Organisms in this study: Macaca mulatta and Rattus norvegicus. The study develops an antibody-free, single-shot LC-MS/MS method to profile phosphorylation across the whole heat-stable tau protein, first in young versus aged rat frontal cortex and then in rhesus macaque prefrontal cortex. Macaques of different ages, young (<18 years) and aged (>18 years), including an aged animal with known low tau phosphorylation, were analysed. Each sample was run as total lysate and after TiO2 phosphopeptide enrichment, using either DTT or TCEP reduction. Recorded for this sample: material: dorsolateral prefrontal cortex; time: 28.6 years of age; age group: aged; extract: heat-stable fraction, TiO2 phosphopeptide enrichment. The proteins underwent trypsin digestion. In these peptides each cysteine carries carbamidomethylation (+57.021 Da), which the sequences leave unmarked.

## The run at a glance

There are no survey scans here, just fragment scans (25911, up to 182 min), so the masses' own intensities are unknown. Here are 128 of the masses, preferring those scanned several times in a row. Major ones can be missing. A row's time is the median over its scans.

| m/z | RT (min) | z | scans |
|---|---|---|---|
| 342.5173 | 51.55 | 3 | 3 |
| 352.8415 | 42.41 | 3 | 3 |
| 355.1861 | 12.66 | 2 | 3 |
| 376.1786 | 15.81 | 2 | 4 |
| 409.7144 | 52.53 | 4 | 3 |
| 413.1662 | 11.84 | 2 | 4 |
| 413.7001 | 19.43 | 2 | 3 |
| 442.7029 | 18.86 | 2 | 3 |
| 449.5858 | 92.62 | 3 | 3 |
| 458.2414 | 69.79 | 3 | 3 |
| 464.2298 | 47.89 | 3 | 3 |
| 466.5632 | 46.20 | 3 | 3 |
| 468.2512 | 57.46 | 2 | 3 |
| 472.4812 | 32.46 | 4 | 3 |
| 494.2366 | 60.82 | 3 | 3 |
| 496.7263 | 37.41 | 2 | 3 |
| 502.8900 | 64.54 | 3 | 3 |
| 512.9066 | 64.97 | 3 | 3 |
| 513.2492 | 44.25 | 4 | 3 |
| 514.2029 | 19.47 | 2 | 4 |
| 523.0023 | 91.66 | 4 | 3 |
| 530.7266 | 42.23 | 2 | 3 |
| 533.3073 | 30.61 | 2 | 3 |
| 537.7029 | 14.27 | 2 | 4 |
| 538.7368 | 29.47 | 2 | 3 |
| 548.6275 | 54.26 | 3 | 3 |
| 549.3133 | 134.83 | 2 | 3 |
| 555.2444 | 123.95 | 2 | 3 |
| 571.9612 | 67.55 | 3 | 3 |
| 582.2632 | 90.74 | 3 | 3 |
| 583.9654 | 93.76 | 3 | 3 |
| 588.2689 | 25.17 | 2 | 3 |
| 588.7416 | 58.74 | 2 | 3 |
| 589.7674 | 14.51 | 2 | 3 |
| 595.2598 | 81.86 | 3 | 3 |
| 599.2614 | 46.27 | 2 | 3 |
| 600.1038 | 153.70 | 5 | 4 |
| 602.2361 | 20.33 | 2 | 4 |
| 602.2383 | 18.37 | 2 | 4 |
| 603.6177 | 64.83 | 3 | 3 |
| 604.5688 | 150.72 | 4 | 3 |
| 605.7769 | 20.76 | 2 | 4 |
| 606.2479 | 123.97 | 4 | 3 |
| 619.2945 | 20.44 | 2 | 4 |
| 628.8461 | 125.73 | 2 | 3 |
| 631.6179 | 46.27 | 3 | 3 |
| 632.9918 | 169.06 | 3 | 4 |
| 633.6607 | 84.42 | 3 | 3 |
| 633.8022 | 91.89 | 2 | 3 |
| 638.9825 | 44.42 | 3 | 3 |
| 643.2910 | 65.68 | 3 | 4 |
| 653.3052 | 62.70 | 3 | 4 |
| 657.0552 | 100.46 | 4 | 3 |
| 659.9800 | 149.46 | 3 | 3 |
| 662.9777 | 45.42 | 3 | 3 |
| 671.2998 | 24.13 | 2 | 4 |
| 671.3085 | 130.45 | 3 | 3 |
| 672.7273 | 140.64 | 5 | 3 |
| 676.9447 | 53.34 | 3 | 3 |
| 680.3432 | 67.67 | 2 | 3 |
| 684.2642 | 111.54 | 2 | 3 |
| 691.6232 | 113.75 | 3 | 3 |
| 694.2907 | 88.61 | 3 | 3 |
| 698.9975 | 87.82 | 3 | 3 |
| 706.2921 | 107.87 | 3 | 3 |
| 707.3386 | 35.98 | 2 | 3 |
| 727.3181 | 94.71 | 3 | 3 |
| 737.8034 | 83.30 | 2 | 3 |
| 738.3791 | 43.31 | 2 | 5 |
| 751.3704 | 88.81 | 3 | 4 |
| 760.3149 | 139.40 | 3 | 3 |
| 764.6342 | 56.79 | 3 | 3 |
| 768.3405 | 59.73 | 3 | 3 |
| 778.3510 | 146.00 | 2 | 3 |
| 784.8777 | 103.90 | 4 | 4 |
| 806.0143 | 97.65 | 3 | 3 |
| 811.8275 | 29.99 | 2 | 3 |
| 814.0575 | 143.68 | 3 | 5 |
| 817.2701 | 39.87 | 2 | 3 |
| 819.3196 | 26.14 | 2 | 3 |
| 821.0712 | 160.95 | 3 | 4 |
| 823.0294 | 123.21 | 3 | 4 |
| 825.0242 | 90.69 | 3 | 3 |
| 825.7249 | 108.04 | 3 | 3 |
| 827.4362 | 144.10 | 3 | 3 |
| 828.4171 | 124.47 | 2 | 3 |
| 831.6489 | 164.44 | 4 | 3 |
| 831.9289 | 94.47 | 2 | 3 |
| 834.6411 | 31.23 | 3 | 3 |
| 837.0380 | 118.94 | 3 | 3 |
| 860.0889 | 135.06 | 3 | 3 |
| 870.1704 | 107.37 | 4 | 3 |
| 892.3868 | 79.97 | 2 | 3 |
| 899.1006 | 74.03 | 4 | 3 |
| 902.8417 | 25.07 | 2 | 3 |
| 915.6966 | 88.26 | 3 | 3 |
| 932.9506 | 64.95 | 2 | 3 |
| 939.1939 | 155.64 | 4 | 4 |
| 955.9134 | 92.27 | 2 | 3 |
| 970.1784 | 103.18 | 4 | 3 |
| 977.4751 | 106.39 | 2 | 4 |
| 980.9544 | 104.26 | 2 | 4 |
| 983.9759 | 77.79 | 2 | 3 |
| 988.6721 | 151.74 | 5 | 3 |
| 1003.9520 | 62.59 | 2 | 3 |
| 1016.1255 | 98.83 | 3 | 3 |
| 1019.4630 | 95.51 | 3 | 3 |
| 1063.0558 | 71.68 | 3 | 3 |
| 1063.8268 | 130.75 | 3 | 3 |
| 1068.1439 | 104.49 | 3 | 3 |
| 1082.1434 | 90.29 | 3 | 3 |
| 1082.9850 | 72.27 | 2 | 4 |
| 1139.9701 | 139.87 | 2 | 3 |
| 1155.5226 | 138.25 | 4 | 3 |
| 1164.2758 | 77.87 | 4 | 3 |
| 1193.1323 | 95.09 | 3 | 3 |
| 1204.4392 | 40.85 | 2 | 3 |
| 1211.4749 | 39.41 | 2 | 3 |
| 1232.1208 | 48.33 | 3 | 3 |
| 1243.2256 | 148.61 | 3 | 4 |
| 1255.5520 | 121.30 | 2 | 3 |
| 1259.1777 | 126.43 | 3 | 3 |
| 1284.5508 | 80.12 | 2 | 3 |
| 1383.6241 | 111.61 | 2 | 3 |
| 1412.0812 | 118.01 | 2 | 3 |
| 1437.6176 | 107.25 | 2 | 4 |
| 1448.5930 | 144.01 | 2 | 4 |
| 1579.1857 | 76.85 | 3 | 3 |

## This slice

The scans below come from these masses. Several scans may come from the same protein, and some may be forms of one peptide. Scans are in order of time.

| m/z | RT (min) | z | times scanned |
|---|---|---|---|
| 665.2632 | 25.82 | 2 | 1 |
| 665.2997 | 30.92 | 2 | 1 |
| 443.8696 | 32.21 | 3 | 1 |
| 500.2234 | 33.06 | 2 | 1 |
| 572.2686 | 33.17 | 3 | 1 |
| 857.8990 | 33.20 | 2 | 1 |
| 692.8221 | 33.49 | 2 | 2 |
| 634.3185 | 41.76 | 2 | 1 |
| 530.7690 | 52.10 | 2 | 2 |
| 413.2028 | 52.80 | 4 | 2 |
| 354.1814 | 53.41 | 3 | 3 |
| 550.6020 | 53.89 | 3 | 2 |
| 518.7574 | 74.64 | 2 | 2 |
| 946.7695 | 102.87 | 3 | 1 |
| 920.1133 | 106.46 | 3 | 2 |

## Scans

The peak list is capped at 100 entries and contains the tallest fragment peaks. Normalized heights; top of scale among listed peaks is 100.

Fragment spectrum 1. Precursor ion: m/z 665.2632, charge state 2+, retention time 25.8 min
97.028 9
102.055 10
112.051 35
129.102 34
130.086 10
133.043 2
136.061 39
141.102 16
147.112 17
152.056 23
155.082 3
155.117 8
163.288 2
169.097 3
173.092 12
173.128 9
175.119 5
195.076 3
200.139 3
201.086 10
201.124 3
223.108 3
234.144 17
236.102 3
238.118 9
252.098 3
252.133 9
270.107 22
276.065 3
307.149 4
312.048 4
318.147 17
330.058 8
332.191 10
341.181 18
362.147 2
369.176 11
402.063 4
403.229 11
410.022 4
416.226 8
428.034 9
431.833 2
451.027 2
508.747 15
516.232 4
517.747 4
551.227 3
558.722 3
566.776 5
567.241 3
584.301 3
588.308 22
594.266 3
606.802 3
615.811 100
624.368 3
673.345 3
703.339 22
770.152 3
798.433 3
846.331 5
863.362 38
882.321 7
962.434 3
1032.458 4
Fragment assignments: y1 at 147.112, y3 at 332.191, y4 at 403.229, y6 at 588.308, y7 at 703.339, y8 at 863.362, y9 at 962.434, b2 at 201.086, y1-H2O at 129.102, y1-NH3 at 130.086, y8-NH3 at 846.331, y10-H3PO4²⁺ at 516.232, b3-H3PO4 at 270.107, b4-H3PO4 at 369.176, a2 at 173.092, imm E at 102.055, imm C(cam) at 133.043
Ranking:
- AES[Phospho]VCDGQAGQK: 99%
From: Brain enriched myelin associated protein 1 (EGK_02280, G7N4H9)

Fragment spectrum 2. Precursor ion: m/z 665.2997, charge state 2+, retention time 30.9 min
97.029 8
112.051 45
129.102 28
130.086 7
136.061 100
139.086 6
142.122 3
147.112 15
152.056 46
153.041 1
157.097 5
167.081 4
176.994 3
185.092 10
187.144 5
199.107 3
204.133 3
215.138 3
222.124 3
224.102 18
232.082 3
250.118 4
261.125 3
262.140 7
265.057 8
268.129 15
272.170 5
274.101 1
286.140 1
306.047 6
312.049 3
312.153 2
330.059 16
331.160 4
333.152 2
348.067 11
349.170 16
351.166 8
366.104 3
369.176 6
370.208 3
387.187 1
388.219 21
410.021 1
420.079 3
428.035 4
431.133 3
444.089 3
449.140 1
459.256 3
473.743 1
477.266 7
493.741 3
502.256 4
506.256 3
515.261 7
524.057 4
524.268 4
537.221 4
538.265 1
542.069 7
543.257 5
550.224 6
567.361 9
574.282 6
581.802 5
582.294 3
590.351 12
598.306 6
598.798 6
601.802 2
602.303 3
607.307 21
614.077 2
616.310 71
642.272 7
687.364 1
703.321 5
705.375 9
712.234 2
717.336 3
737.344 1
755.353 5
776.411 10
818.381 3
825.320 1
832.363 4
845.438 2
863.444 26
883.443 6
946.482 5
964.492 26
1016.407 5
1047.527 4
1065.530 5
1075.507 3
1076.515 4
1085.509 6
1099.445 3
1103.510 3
Fragment assignments: y1 at 147.112, y2 at 262.140, y3 at 349.170, y4 at 477.266, y5 at 590.351, y6 at 705.375, y7 at 776.411, y8 at 863.444, y9 at 964.492, y10 at 1065.530, y11²⁺ at 581.802, b2 at 265.057, b3 at 366.104, y1-H2O at 129.102, y1-NH3 at 130.086, y3-H2O at 331.160, y4-H2O at 459.256, y6-H2O at 687.364, y8-H2O at 845.438, y9-H2O at 946.482, y9-H2O²⁺ at 473.743, y10-H2O at 1047.527, y10-H2O²⁺ at 524.268, b2-H3PO4 at 167.081, b3-H3PO4 at 268.129, b4-H3PO4 at 369.176, b4-H2O at 449.140, b7-H3PO4 at 642.272, b8-H3PO4 at 755.353, b9-H3PO4 at 883.443, b11-H3PO4 at 1085.509, b11-H3PO4²⁺ at 543.257, p-H3PO4²⁺ at 616.310, int(SAD) at 274.101, int(PTTS) at 387.187
Ranking:
- S[Phospho]PTTSADLKSDK: 98%
From: Brain enriched myelin associated protein 1 (EGK_02280, G7N4H9)

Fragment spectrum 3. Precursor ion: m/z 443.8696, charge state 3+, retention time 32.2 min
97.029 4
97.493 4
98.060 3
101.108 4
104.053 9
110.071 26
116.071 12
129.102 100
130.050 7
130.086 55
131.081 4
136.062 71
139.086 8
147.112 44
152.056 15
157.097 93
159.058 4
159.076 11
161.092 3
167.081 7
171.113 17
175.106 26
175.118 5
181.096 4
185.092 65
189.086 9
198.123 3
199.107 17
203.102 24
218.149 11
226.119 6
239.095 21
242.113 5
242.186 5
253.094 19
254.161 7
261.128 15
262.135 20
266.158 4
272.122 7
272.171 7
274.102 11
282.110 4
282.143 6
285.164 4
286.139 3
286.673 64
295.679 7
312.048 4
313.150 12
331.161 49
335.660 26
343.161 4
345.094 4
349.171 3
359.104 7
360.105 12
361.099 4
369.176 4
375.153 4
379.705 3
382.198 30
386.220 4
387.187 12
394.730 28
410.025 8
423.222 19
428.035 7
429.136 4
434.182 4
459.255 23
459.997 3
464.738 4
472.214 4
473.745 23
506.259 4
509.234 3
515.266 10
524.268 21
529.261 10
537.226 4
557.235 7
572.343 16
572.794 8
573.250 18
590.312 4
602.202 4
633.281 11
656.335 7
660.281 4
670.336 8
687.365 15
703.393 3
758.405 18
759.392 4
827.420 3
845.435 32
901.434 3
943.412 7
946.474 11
Fragment assignments: y1 at 147.112, y2 at 262.135, y3 at 429.136, y4 at 557.235, y5²⁺ at 335.660, y8 at 943.412, y8²⁺ at 472.214, y10²⁺ at 573.250, b2 at 185.092, b3 at 286.139, b4 at 387.187, b7 at 660.281, y1-H2O at 129.102, y1-NH3 at 130.086, y3-H3PO4 at 331.161, y4-H3PO4 at 459.255, y5-H3PO4 at 572.343, y5-H3PO4²⁺ at 286.673, y6-H3PO4 at 687.365, y7-H3PO4 at 758.405, y7-H3PO4²⁺ at 379.705, y8-H3PO4 at 845.435, y8-H3PO4²⁺ at 423.222, y9-H3PO4 at 946.474, y9-H3PO4²⁺ at 473.745, y10-H3PO4²⁺ at 524.268, y11-H3PO4²⁺ at 572.794, b2-H2O at 167.081, b4-H2O at 369.176, a2 at 157.097, int(SA-CO) at 131.081, int(SA) at 159.076, int(TS-CO) at 161.092, int(PT-CO) at 171.113, int(TT-CO) at 175.106, int(PT-H2O) at 181.096, int(TS) at 189.086, int(PT) at 199.107, int(TT) at 203.102, int(LK) at 242.186, int(SAD) at 274.102, int(TSAD) at 375.153, imm K at 101.108
Ranking:
- SPTTSADLKS[Phospho]DK: 99%
From: Brain enriched myelin associated protein 1 (EGK_02280, G7N4H9)

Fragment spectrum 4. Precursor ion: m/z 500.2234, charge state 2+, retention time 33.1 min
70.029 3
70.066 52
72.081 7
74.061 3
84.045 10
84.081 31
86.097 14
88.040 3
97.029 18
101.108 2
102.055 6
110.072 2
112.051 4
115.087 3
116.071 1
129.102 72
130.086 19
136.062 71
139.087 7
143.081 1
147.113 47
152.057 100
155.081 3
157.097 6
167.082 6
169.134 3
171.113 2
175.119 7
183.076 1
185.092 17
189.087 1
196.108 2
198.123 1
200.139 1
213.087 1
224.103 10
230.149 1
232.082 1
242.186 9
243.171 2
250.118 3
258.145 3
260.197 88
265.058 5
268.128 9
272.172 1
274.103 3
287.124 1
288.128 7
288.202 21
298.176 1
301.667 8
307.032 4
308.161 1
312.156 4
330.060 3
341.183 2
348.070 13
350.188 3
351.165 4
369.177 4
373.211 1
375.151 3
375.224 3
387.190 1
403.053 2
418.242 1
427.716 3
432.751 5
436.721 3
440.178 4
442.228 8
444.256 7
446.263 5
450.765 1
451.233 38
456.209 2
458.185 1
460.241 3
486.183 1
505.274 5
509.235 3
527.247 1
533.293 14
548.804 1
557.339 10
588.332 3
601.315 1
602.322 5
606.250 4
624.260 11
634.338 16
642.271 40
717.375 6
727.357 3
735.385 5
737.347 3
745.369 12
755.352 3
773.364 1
Relative to scan 2, the neutral mass is about 330.15 Da lighter. Recurring here: that scan's b2 and y1. Moved by the same mass: that scan's y5 to 260.197 (y2 here), y6 to 375.224 (y3 here), y7 to 446.263 (y4 here), y8 to 533.293 (y5 here), y9 to 634.338 (y6 here).
Fragment assignments: y1 at 147.113, y2 at 260.197, y3 at 375.224, y4 at 446.263, y5 at 533.293, y6 at 634.338, y7 at 735.385, b2 at 265.058, y1-H2O at 129.102, y1-NH3 at 130.086, y2-H2O at 242.186, y2-NH3 at 243.171, y5-H2O²⁺ at 258.145, y7-H2O at 717.375, b2-H3PO4 at 167.082, b3-H3PO4 at 268.128, b4-H3PO4 at 369.177, b5-H3PO4 at 456.209, b6-H3PO4 at 527.247, b7-H3PO4 at 642.271, b8-H3PO4 at 755.352, p-H3PO4²⁺ at 451.233, int(SAD) at 274.103, int(TSAD) at 375.151, int(PTTS) at 387.190, imm P at 70.066, imm T at 74.061, imm K-NH3 at 84.081, imm L/I at 86.097, imm D at 88.040, imm K at 101.108
Ranking:
- S[Phospho]PTTSADLK: 99%
From: Brain enriched myelin associated protein 1 (EGK_02280, G7N4H9)

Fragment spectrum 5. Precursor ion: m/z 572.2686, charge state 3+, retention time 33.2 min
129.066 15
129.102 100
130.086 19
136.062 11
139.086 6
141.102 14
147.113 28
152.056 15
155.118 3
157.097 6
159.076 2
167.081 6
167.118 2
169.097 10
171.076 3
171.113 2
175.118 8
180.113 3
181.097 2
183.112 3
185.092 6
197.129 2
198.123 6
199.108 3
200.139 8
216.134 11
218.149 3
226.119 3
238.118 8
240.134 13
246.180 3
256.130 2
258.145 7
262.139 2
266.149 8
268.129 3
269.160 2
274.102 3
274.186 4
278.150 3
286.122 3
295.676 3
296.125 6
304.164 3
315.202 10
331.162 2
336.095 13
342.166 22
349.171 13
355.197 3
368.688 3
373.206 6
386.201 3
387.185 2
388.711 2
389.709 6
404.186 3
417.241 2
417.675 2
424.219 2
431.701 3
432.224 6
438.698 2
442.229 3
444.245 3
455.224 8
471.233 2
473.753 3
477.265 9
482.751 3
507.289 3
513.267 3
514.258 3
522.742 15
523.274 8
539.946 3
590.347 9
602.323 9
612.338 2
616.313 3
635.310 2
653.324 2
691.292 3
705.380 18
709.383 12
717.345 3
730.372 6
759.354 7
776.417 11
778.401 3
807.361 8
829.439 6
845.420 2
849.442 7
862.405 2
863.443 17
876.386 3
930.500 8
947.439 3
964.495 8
Compared with scan 2, this peptide measures about 385.20 Da heavier. Shared peaks include scan 2's y2, y3, y4, y5, y6, y7, y8 and y9.
Fragment assignments: y1 at 147.113, y2 at 262.139, y3 at 349.171, y4 at 477.265, y5 at 590.347, y5²⁺ at 295.676, y6 at 705.380, y7 at 776.417, y7²⁺ at 388.711, y8 at 863.443, y8²⁺ at 432.224, y9 at 964.495, y9²⁺ at 482.751, b2 at 129.066, b4 at 386.201, y1-H2O at 129.102, y1-NH3 at 130.086, y3-H2O at 331.162, y9-H2O²⁺ at 473.753, y12-H3PO4²⁺ at 616.313, b4-NH3²⁺ at 185.092, b5-H3PO4 at 455.224, b7-H3PO4 at 653.324, b8-H2O²⁺ at 417.675, int(SAD) at 274.102, int(PTTS) at 387.185, int(DLKS) at 444.245
Ranking:
- GAEKS[Phospho]PTTSADLKSDK: 98%
From: Brain enriched myelin associated protein 1 (EGK_02280, G7N4H9)

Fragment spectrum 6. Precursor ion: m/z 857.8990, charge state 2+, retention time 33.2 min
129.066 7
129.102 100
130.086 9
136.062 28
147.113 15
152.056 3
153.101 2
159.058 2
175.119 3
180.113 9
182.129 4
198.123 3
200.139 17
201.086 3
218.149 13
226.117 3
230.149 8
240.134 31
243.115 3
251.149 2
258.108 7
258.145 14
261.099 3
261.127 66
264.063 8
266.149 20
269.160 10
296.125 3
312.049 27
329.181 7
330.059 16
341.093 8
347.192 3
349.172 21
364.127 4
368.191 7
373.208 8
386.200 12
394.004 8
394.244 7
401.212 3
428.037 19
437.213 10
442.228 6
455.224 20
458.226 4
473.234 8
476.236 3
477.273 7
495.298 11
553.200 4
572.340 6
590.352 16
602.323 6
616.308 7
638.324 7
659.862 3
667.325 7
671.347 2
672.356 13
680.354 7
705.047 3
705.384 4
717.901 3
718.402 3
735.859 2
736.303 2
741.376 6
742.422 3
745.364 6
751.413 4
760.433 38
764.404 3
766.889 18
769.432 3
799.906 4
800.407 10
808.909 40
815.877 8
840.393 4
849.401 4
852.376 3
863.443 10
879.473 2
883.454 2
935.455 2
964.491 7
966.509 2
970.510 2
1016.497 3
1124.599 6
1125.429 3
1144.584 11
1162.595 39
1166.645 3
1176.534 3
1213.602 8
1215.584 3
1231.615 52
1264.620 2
The same neutral mass as scan 5, at another charge and at about the same time. Shared peaks include scan 5's b4, y1, y3, y4, y5, y6, y8 and y9.
Fragment assignments: y1 at 147.113, y3 at 349.172, y4 at 477.273, y5 at 590.352, y6 at 705.384, y8 at 863.443, y9 at 964.491, y11 at 1162.595, b2 at 129.066, b3 at 258.108, b4 at 386.200, b5 at 553.200, b11 at 1125.429, y1-H2O at 129.102, y1-NH3 at 130.086, y5-H2O at 572.340, y11-H2O at 1144.584, y12-H3PO4 at 1231.615, y12-H3PO4²⁺ at 616.308, y13-H3PO4²⁺ at 680.354, b4-H2O at 368.191, b5-H3PO4 at 455.224, b15-H3PO4²⁺ at 735.859, p-H3PO4²⁺ at 808.909, p-NH3²⁺ at 849.401, int(AEK) at 329.181, int(PTTSA) at 458.226
Ranking:
- GAEKS[Phospho]PTTSADLKSDK: 99%
From: Brain enriched myelin associated protein 1 (EGK_02280, G7N4H9)

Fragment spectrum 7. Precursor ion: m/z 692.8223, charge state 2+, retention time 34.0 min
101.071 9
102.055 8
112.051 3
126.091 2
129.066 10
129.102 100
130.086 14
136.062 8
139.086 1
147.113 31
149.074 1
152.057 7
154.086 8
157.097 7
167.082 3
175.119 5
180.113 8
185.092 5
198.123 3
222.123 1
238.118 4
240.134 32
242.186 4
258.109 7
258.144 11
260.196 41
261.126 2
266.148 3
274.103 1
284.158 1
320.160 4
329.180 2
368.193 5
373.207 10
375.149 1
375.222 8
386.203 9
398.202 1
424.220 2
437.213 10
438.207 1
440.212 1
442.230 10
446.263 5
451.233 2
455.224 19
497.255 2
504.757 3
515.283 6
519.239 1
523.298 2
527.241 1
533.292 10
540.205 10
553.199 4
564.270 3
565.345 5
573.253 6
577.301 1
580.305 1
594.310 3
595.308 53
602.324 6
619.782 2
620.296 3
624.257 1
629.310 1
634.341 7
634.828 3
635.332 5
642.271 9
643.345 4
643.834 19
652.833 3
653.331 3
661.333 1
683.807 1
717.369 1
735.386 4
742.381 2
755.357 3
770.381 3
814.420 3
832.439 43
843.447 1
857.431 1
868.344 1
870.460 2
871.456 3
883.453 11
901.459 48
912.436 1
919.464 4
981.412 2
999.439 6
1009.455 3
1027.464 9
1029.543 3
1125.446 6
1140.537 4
Against scan 6, the neutral mass is about 330.15 Da lighter. The peaks in common include that scan's b2, b3, b4, b5, b11 and y1. Shifted by that mass: that scan's y5 to 260.196 (y2 here), y6 to 375.222 (y3 here), y8 to 533.292 (y5 here), y9 to 634.341 (y6 here), y11 to 832.439 (y8 here).
Fragment assignments: y1 at 147.113, y2 at 260.196, y3 at 375.222, y4 at 446.263, y5 at 533.292, y6 at 634.341, y7 at 735.386, y7²⁺ at 368.193, y8 at 832.439, y9 at 999.439, y10²⁺ at 564.270, b2 at 129.066, b3 at 258.109, b4 at 386.203, b5 at 553.199, b11 at 1125.446, y1-H2O at 129.102, y1-NH3 at 130.086, y2-H2O at 242.186, y5-H2O at 515.283, y7-H2O at 717.369, y8-H2O at 814.420, y9-H3PO4 at 901.459, y9-H3PO4²⁺ at 451.233, y11-H2O²⁺ at 619.782, b5-H3PO4 at 455.224, b7-H3PO4 at 653.331, b10-H3PO4 at 912.436, b11-H3PO4 at 1027.464, a2 at 101.071, p-H3PO4²⁺ at 643.834, p-H2O²⁺ at 683.807, int(EK-H2O) at 240.134, int(EK) at 258.144, int(SAD) at 274.103, int(AEK) at 329.180, int(TSAD) at 375.149, int(PTTSAD) at 573.253, imm E at 102.055
Ranking:
- GAEKS[Phospho]PTTSADLK: 99%
From: Brain enriched myelin associated protein 1 (EGK_02280, G7N4H9)

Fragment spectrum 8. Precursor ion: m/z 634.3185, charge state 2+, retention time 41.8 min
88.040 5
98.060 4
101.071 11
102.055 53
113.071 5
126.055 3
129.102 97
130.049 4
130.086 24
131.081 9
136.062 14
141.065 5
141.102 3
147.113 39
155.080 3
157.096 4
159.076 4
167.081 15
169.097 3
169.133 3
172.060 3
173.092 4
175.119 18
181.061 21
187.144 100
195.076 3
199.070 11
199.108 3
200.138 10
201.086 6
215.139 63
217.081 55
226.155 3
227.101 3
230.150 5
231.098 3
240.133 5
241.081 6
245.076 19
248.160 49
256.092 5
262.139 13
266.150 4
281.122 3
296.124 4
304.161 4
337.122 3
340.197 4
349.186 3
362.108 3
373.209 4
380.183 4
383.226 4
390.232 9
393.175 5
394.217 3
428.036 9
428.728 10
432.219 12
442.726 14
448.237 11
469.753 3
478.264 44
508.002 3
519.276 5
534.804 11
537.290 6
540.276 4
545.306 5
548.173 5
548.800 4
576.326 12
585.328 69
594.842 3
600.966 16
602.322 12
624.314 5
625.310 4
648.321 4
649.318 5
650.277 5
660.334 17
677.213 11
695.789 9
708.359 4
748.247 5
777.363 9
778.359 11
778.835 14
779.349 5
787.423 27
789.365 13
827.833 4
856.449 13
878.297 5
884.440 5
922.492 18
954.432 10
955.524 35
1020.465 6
Fragment assignments: y1 at 147.113, y2 at 248.160, y4 at 448.237, y5 at 576.326, y7 at 787.423, y7²⁺ at 394.217, y8 at 954.432, b2 at 215.139, b9 at 1020.465, y1-H2O at 129.102, y1-NH3 at 130.086, y2-H2O at 230.150, y8-H3PO4 at 856.449, y8-H3PO4²⁺ at 428.728, y9-H3PO4 at 955.524, y9-H3PO4²⁺ at 478.264, y10-H3PO4²⁺ at 534.804, b4-H3PO4 at 383.226, b9-H3PO4 at 922.492, a2 at 187.144, p-H3PO4²⁺ at 585.328, p-H2O²⁺ at 625.310, int(AE-CO) at 173.092, int(KA) at 200.138, int(AE) at 201.086, int(ET) at 231.098, int(PNK) at 340.197, int(PNKAE) at 540.276, imm E at 102.055
Ranking:
- TLVS[Phospho]PNKAETK: 99%
From: Brain enriched myelin associated protein 1 (EGK_02280, G7N4H9)

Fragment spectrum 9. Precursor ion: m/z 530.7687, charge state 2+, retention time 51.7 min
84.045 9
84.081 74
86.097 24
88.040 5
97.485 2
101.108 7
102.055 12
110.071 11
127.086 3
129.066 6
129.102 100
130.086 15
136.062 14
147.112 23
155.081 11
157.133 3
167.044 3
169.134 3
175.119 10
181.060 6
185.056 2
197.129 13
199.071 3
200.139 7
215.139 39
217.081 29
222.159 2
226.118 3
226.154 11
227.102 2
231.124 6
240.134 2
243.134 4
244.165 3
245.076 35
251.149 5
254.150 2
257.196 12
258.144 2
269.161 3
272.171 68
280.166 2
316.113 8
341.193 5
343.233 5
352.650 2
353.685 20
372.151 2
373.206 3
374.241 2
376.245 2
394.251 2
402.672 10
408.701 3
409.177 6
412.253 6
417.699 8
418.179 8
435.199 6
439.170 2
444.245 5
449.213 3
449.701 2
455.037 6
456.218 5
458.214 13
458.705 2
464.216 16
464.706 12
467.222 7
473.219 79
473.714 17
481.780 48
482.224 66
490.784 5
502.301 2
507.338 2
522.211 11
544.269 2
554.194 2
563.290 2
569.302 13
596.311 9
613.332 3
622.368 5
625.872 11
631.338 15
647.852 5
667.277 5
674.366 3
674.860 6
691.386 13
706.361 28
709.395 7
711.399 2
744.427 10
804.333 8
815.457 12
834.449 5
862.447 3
Fragment assignments: y1 at 175.119, y2 at 272.171, y3 at 439.170, y4 at 554.194, y5 at 667.277, y6 at 804.333, y6²⁺ at 402.672, b2 at 257.196, b3 at 394.251, b4 at 507.338, b5 at 622.368, y3-H3PO4 at 341.193, y4-H3PO4 at 456.218, y5-H3PO4 at 569.302, y6-H3PO4 at 706.361, y6-H3PO4²⁺ at 353.685, y7-H3PO4 at 834.449, b3-H2O at 376.245, b6-H3PO4 at 691.386, b7-NH3²⁺ at 435.199, a1 at 101.108, p-H3PO4²⁺ at 481.780, imm K-NH3 at 84.081, imm L/I at 86.097, imm D at 88.040, imm H at 110.071
Ranking:
- KKHLDS[Phospho]PR: 99%
From: Brain enriched myelin associated protein 1 (EGK_02280, G7N4H9)

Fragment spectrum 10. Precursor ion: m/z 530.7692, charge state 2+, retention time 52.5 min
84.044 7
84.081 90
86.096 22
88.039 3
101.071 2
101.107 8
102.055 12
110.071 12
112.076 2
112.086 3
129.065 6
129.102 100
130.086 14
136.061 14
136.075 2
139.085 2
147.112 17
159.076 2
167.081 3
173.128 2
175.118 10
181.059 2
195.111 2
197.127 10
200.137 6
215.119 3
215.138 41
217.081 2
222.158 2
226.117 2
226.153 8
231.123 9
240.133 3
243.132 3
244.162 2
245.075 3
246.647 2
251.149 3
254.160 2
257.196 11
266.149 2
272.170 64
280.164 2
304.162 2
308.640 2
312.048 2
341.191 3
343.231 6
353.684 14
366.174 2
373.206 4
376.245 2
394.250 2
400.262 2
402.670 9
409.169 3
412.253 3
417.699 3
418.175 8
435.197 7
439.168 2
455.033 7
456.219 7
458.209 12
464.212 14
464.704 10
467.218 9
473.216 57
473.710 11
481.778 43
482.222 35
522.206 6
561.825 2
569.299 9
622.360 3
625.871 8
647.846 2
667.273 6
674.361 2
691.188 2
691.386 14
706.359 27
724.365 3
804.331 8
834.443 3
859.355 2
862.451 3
The same precursor as scan 9. The peaks in common include that scan's b3, b5, y1, y2, y3, y5, y6 and y6²⁺.
Fragment assignments: y1 at 175.118, y2 at 272.170, y3 at 439.168, y5 at 667.273, y6 at 804.331, y6²⁺ at 402.670, b2 at 257.196, b3 at 394.250, b5 at 622.360, y2-H2O at 254.160, y3-H3PO4 at 341.191, y4-H3PO4 at 456.219, y5-H3PO4 at 569.299, y6-H3PO4 at 706.359, y6-H3PO4²⁺ at 353.684, y7-H3PO4 at 834.443, y7-NH3²⁺ at 458.209, b3-H2O at 376.245, b6-H3PO4 at 691.386, b7-NH3²⁺ at 435.197, a1 at 101.107, p-H3PO4²⁺ at 481.778, int(HLD) at 366.174, imm K-NH3 at 84.081, imm L/I at 86.096, imm D at 88.039, imm H at 110.071, imm R-NH3 at 112.086
Ranking:
- KKHLDS[Phospho]PR: 99%
From: Brain enriched myelin associated protein 1 (EGK_02280, G7N4H9)

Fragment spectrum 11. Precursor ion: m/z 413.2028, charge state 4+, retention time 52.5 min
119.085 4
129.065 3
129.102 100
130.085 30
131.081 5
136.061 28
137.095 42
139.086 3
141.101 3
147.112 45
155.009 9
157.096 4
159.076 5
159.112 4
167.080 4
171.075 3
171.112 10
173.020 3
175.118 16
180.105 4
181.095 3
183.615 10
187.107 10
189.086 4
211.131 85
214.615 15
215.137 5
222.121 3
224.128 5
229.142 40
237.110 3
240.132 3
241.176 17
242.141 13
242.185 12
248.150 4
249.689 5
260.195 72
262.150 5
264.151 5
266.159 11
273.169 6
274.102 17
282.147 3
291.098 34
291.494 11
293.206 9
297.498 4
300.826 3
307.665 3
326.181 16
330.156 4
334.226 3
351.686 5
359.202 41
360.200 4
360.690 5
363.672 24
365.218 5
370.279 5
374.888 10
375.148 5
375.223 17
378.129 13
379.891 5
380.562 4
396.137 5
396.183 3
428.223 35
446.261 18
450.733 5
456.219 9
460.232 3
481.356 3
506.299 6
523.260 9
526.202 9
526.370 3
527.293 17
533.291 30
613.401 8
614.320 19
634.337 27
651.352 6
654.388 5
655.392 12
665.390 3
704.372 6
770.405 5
Against scan 7, the neutral mass is about 265.15 Da heavier. The peaks in common include scan 7's y1, y2, y3, y4, y5 and y6. Shifted by that mass: scan 7's b3 to 523.260 (b5 here), b4 to 651.352 (b6 here).
Fragment assignments: y1 at 147.112, y2 at 260.195, y3 at 375.223, y4 at 446.261, y5 at 533.291, y6 at 634.337, b2 at 266.159, b5 at 523.260, b6 at 651.352, b6²⁺ at 326.181, y1-H2O at 129.102, y1-NH3 at 130.085, y2-H2O at 242.185, b2-H2O at 248.150, b7-H3PO4²⁺ at 360.690, int(SAD) at 274.102, int(TSAD) at 375.148
Ranking:
- HKGAEKS[Phospho]PTTSADLK: 95%
From: Brain enriched myelin associated protein 1 (EGK_02280, G7N4H9)

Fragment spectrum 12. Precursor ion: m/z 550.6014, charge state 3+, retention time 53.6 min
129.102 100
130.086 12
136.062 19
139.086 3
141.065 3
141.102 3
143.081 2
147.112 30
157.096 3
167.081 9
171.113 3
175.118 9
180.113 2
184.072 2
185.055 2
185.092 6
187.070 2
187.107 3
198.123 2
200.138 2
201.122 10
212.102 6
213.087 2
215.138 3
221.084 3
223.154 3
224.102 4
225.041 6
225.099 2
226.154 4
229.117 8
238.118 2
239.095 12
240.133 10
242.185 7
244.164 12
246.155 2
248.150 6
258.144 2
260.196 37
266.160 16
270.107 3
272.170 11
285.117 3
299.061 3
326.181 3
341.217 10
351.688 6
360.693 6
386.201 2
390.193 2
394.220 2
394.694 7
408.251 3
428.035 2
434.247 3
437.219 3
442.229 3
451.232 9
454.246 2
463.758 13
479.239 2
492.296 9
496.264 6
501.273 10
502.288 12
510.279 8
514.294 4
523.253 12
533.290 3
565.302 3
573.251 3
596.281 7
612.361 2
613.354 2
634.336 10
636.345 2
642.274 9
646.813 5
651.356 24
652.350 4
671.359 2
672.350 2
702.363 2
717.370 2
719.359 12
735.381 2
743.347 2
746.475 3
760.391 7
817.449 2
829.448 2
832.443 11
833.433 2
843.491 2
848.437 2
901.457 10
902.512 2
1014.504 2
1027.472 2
The same neutral mass as scan 11, in a different charge state. Shared peaks include that scan's b2, b6, b6²⁺, y1, y2, y5 and y6.
Fragment assignments: y1 at 147.112, y2 at 260.196, y5 at 533.290, y6 at 634.336, y7 at 735.381, y8 at 832.443, b2 at 266.160, b4 at 394.220, b6 at 651.356, b6²⁺ at 326.181, y1-H2O at 129.102, y1-NH3 at 130.086, y2-H2O at 242.185, y5-H2O²⁺ at 258.144, y7-H2O at 717.370, y9-H3PO4 at 901.457, y9-H3PO4²⁺ at 451.232, b2-H2O at 248.150, b7-H3PO4²⁺ at 360.693, b13-H3PO4²⁺ at 646.813, int(KGAE) at 386.201, int(PTTSAD) at 573.251
Ranking:
- HKGAEKS[Phospho]PTTSADLK: 99%
From: Brain enriched myelin associated protein 1 (EGK_02280, G7N4H9)

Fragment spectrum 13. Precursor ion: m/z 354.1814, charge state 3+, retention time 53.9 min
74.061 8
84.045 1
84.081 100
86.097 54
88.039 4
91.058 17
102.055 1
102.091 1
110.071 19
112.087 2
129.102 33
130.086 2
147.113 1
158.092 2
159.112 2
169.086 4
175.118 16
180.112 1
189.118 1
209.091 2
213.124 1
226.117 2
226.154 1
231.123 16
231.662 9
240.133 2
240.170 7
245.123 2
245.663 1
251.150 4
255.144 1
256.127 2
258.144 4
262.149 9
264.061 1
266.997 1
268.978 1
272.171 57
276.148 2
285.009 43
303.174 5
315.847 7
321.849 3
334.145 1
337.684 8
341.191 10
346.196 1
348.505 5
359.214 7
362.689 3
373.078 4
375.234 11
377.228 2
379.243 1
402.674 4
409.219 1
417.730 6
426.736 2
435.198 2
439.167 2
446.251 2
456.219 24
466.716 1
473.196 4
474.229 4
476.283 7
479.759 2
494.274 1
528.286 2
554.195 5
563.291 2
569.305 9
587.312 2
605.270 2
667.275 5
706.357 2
Same neutral mass as scan 9, in a different charge state, but 2 min later. The peaks in common include that scan's y1, y2, y3, y4, y5 and y6²⁺.
Fragment assignments: y1 at 175.118, y2 at 272.171, y3 at 439.167, y4 at 554.195, y5 at 667.275, y5²⁺ at 334.145, y6²⁺ at 402.674, y7²⁺ at 466.716, b2²⁺ at 129.102, y1-NH3 at 158.092, y2-NH3 at 255.144, y3-H3PO4 at 341.191, y4-H3PO4 at 456.219, y5-H3PO4 at 569.305, y6-H3PO4 at 706.357, y7-H3PO4²⁺ at 417.730, b2-NH3 at 240.170, b3-NH3 at 377.228, b3-NH3²⁺ at 189.118, b4-NH3²⁺ at 245.663, b5-NH3²⁺ at 303.174, b6-H3PO4²⁺ at 346.196, b7-NH3²⁺ at 435.198, p-NH3³⁺ at 348.505, int(HL) at 251.150, int(KHL) at 379.243, int(KHLD) at 494.274, imm K-NH3 at 84.081, imm L/I at 86.097, imm D at 88.039, imm H at 110.071, imm R-NH3 at 112.087
Ranking:
- KKHLDS[Phospho]PR: 99%
From: Brain enriched myelin associated protein 1 (EGK_02280, G7N4H9)

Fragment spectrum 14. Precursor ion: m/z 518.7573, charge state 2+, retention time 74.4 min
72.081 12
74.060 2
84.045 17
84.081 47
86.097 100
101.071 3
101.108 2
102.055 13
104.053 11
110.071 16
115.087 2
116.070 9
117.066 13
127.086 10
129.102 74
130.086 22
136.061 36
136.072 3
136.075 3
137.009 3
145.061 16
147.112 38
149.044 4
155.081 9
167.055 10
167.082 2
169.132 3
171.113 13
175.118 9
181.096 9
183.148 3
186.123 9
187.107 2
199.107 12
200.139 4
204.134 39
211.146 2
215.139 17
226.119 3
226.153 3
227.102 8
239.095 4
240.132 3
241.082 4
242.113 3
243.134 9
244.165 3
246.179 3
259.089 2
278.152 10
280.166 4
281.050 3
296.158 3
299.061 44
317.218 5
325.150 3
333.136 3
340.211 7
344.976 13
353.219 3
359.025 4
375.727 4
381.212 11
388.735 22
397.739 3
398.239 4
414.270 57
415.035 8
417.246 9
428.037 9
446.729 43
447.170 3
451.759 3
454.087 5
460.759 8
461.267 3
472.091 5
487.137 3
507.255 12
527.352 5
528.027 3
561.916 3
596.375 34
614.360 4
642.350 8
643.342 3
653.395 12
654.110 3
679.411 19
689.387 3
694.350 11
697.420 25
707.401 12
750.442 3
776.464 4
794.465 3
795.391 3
Fragment assignments: y1 at 147.112, y2 at 204.134, y3 at 317.218, y4 at 414.270, y5 at 527.352, y6 at 694.350, y7 at 795.391, y8²⁺ at 446.729, b2 at 145.061, b3 at 242.113, y1-H2O at 129.102, y1-NH3 at 130.086, y2-H2O at 186.123, y2-NH3 at 187.107, y6-H3PO4 at 596.375, y7-H3PO4 at 697.420, y8-H3PO4²⁺ at 397.739, b4-H2O at 325.150, a2 at 117.066, imm T at 74.060, imm K-NH3 at 84.081, imm L/I at 86.097, imm K at 101.108
Ranking:
- SGPTS[Phospho]LPLGK: 99%
From: Brain enriched myelin associated protein 1 (EGK_02280, G7N4H9)

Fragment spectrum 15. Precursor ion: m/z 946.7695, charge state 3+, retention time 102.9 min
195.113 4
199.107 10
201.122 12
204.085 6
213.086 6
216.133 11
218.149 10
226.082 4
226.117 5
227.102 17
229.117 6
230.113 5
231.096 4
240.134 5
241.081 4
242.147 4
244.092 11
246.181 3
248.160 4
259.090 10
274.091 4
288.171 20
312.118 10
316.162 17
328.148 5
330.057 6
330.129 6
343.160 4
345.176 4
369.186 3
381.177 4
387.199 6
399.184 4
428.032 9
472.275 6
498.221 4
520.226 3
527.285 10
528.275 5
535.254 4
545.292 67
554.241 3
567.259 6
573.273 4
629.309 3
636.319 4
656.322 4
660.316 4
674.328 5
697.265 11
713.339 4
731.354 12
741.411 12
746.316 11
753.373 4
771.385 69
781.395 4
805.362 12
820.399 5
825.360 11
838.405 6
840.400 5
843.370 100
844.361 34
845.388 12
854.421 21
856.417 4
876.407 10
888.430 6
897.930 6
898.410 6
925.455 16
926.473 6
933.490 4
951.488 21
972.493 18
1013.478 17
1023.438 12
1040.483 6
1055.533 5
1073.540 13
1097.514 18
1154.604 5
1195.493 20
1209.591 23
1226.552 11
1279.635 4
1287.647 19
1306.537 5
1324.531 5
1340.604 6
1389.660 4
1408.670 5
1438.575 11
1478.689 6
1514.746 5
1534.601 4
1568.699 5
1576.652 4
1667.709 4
Fragment assignments: y2 at 218.149, y5 at 545.292, y6 at 674.328, y7 at 771.385, y9 at 1023.438, y11 at 1195.493, y12 at 1324.531, y13 at 1438.575, b2 at 216.133, b3 at 345.176, b6 at 660.316, b7 at 731.354, b9 at 972.493, b10 at 1073.540, b12 at 1287.647, b14 at 1514.746, y2-NH3 at 201.122, y5-H2O at 527.285, y6-H2O at 656.322, y7-H2O at 753.373, y8-H3PO4 at 854.421, y9-H3PO4 at 925.455, y10-H3PO4 at 1040.483, y11-H3PO4 at 1097.514, y12-H3PO4 at 1226.552, y12-H2O at 1306.537, y13-H3PO4 at 1340.604, y14-NH3 at 1534.601, y15-H3PO4 at 1568.699, b2-NH3 at 199.107, b3-NH3 at 328.148, b7-H2O at 713.339, b10-H2O at 1055.533, b11-H2O at 1154.604, int(TE-H2O) at 213.086, int(NE-H2O) at 226.082, int(PE) at 227.102, int(EV) at 229.117, int(QT) at 230.113, int(TE) at 231.096, int(LQ) at 242.147, int(NE) at 244.092, int(DLN) at 343.160, int(PTEA) at 399.184, int(PEPTE) at 554.241
Ranking:
- SKEVESALQTVDLNEGDAT[Phospho]PEPTEAK: 99%
From: Brain enriched myelin associated protein 1 (EGK_02280, G7N4H9)

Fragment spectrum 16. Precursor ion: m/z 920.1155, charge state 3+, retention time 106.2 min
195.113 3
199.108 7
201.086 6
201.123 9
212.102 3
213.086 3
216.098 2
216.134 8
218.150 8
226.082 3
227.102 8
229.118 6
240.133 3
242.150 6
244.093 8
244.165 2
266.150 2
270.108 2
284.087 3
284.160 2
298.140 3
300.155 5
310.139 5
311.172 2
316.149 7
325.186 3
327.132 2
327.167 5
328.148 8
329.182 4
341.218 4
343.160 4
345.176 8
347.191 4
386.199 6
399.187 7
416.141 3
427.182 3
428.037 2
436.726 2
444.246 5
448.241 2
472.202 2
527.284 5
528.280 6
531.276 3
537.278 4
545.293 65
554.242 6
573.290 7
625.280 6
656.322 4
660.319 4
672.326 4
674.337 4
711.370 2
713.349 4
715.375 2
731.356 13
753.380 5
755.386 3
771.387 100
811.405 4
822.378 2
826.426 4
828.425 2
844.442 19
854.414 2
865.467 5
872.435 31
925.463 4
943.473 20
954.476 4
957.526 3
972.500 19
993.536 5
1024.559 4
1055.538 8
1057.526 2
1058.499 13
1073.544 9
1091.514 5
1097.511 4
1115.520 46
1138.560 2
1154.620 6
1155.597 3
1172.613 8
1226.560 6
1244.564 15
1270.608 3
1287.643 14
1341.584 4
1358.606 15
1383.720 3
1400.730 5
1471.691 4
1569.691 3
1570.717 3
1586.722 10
Compared with scan 15, this peptide measures about 79.96 Da lighter. Shared peaks include scan 15's b7, b9, b10, b12, y2, y5, y6 and y7. Shifted by that mass: that scan's y9 to 943.473, y11 to 1115.520, y12 to 1244.564, y13 to 1358.606.
Fragment assignments: y2 at 218.150, y3 at 347.191, y4 at 448.241, y5 at 545.293, y6 at 674.337, y7 at 771.387, y7²⁺ at 386.199, y8 at 872.435, y8²⁺ at 436.726, y9 at 943.473, y10 at 1058.499, y11 at 1115.520, y12 at 1244.564, y13 at 1358.606, y14 at 1471.691, y15 at 1586.722, b2 at 216.134, b3 at 345.176, b4 at 444.246, b5 at 573.290, b6 at 660.319, b7 at 731.356, b8 at 844.442, b9 at 972.500, b10 at 1073.544, b10²⁺ at 537.278, b11 at 1172.613, b12 at 1287.643, b13 at 1400.730, y2-NH3 at 201.123, y3-H2O at 329.182, y5-H2O at 527.284, y6-H2O at 656.322, y7-H2O at 753.380, y9-H2O at 925.463, y11-H2O at 1097.511, y12-H2O at 1226.560, y13-NH3 at 1341.584, y15-NH3 at 1569.691, b2-NH3 at 199.108, b3-H2O at 327.167, b3-NH3 at 328.148, b7-H2O at 713.349, b8-H2O at 826.426, b10-H2O at 1055.538, b11-NH3 at 1155.597, b12-NH3 at 1270.608, int(EA) at 201.086, int(NE-CO) at 216.098, int(NE-H2O) at 226.082, int(PE) at 227.102, int(EV) at 229.118, int(LQ) at 242.150, int(NE) at 244.093, int(VES-H2O) at 298.140, int(VES) at 316.149, int(DLN) at 343.160, int(ATPE) at 399.187, int(NEGD) at 416.141, int(DLNE) at 472.202, int(PEPTE) at 554.242, int(PEPTEA) at 625.280
Ranking:
- SKEVESALQTVDLNEGDATPEPTEAK: 99%
From: Brain enriched myelin associated protein 1 (EGK_02280, G7N4H9)

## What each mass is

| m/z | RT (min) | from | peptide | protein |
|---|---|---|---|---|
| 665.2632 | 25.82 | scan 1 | AES[Phospho]VCDGQAGQK | Brain enriched myelin associated protein 1 (G7N4H9) |
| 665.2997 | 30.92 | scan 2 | S[Phospho]PTTSADLKSDK | Brain enriched myelin associated protein 1 (G7N4H9) |
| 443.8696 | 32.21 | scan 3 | SPTTSADLKS[Phospho]DK | Brain enriched myelin associated protein 1 (G7N4H9) |
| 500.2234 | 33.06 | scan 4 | S[Phospho]PTTSADLK | Brain enriched myelin associated protein 1 (G7N4H9) |
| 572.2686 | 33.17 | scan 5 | GAEKS[Phospho]PTTSADLKSDK | Brain enriched myelin associated protein 1 (G7N4H9) |
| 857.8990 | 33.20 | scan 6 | GAEKS[Phospho]PTTSADLKSDK | Brain enriched myelin associated protein 1 (G7N4H9) |
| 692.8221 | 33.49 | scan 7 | GAEKS[Phospho]PTTSADLK | Brain enriched myelin associated protein 1 (G7N4H9) |
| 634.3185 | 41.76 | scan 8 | TLVS[Phospho]PNKAETK | Brain enriched myelin associated protein 1 (G7N4H9) |
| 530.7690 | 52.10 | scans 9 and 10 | KKHLDS[Phospho]PR | Brain enriched myelin associated protein 1 (G7N4H9) |
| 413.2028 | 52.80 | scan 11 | HKGAEKS[Phospho]PTTSADLK | Brain enriched myelin associated protein 1 (G7N4H9) |
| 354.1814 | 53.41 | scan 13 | KKHLDS[Phospho]PR | Brain enriched myelin associated protein 1 (G7N4H9) |
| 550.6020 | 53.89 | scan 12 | HKGAEKS[Phospho]PTTSADLK | Brain enriched myelin associated protein 1 (G7N4H9) |
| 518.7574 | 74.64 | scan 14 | SGPTS[Phospho]LPLGK | Brain enriched myelin associated protein 1 (G7N4H9) |
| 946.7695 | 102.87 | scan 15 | SKEVESALQTVDLNEGDAT[Phospho]PEPTEAK | Brain enriched myelin associated protein 1 (G7N4H9) |
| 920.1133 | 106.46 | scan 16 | SKEVESALQTVDLNEGDATPEPTEAK | Brain enriched myelin associated protein 1 (G7N4H9) |

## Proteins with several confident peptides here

- Scans 1, 2, 3, 4, 5, 6, 7, 8, 9, 10, 11, 12, 13, 14, 15 and 16: 10 peptides of Brain enriched myelin associated protein 1 (EGK_02280, G7N4H9). These scans cover residues 293-303, 313-324, 335-342, 353-370, 411-420 and 437-462 of its 614 residues.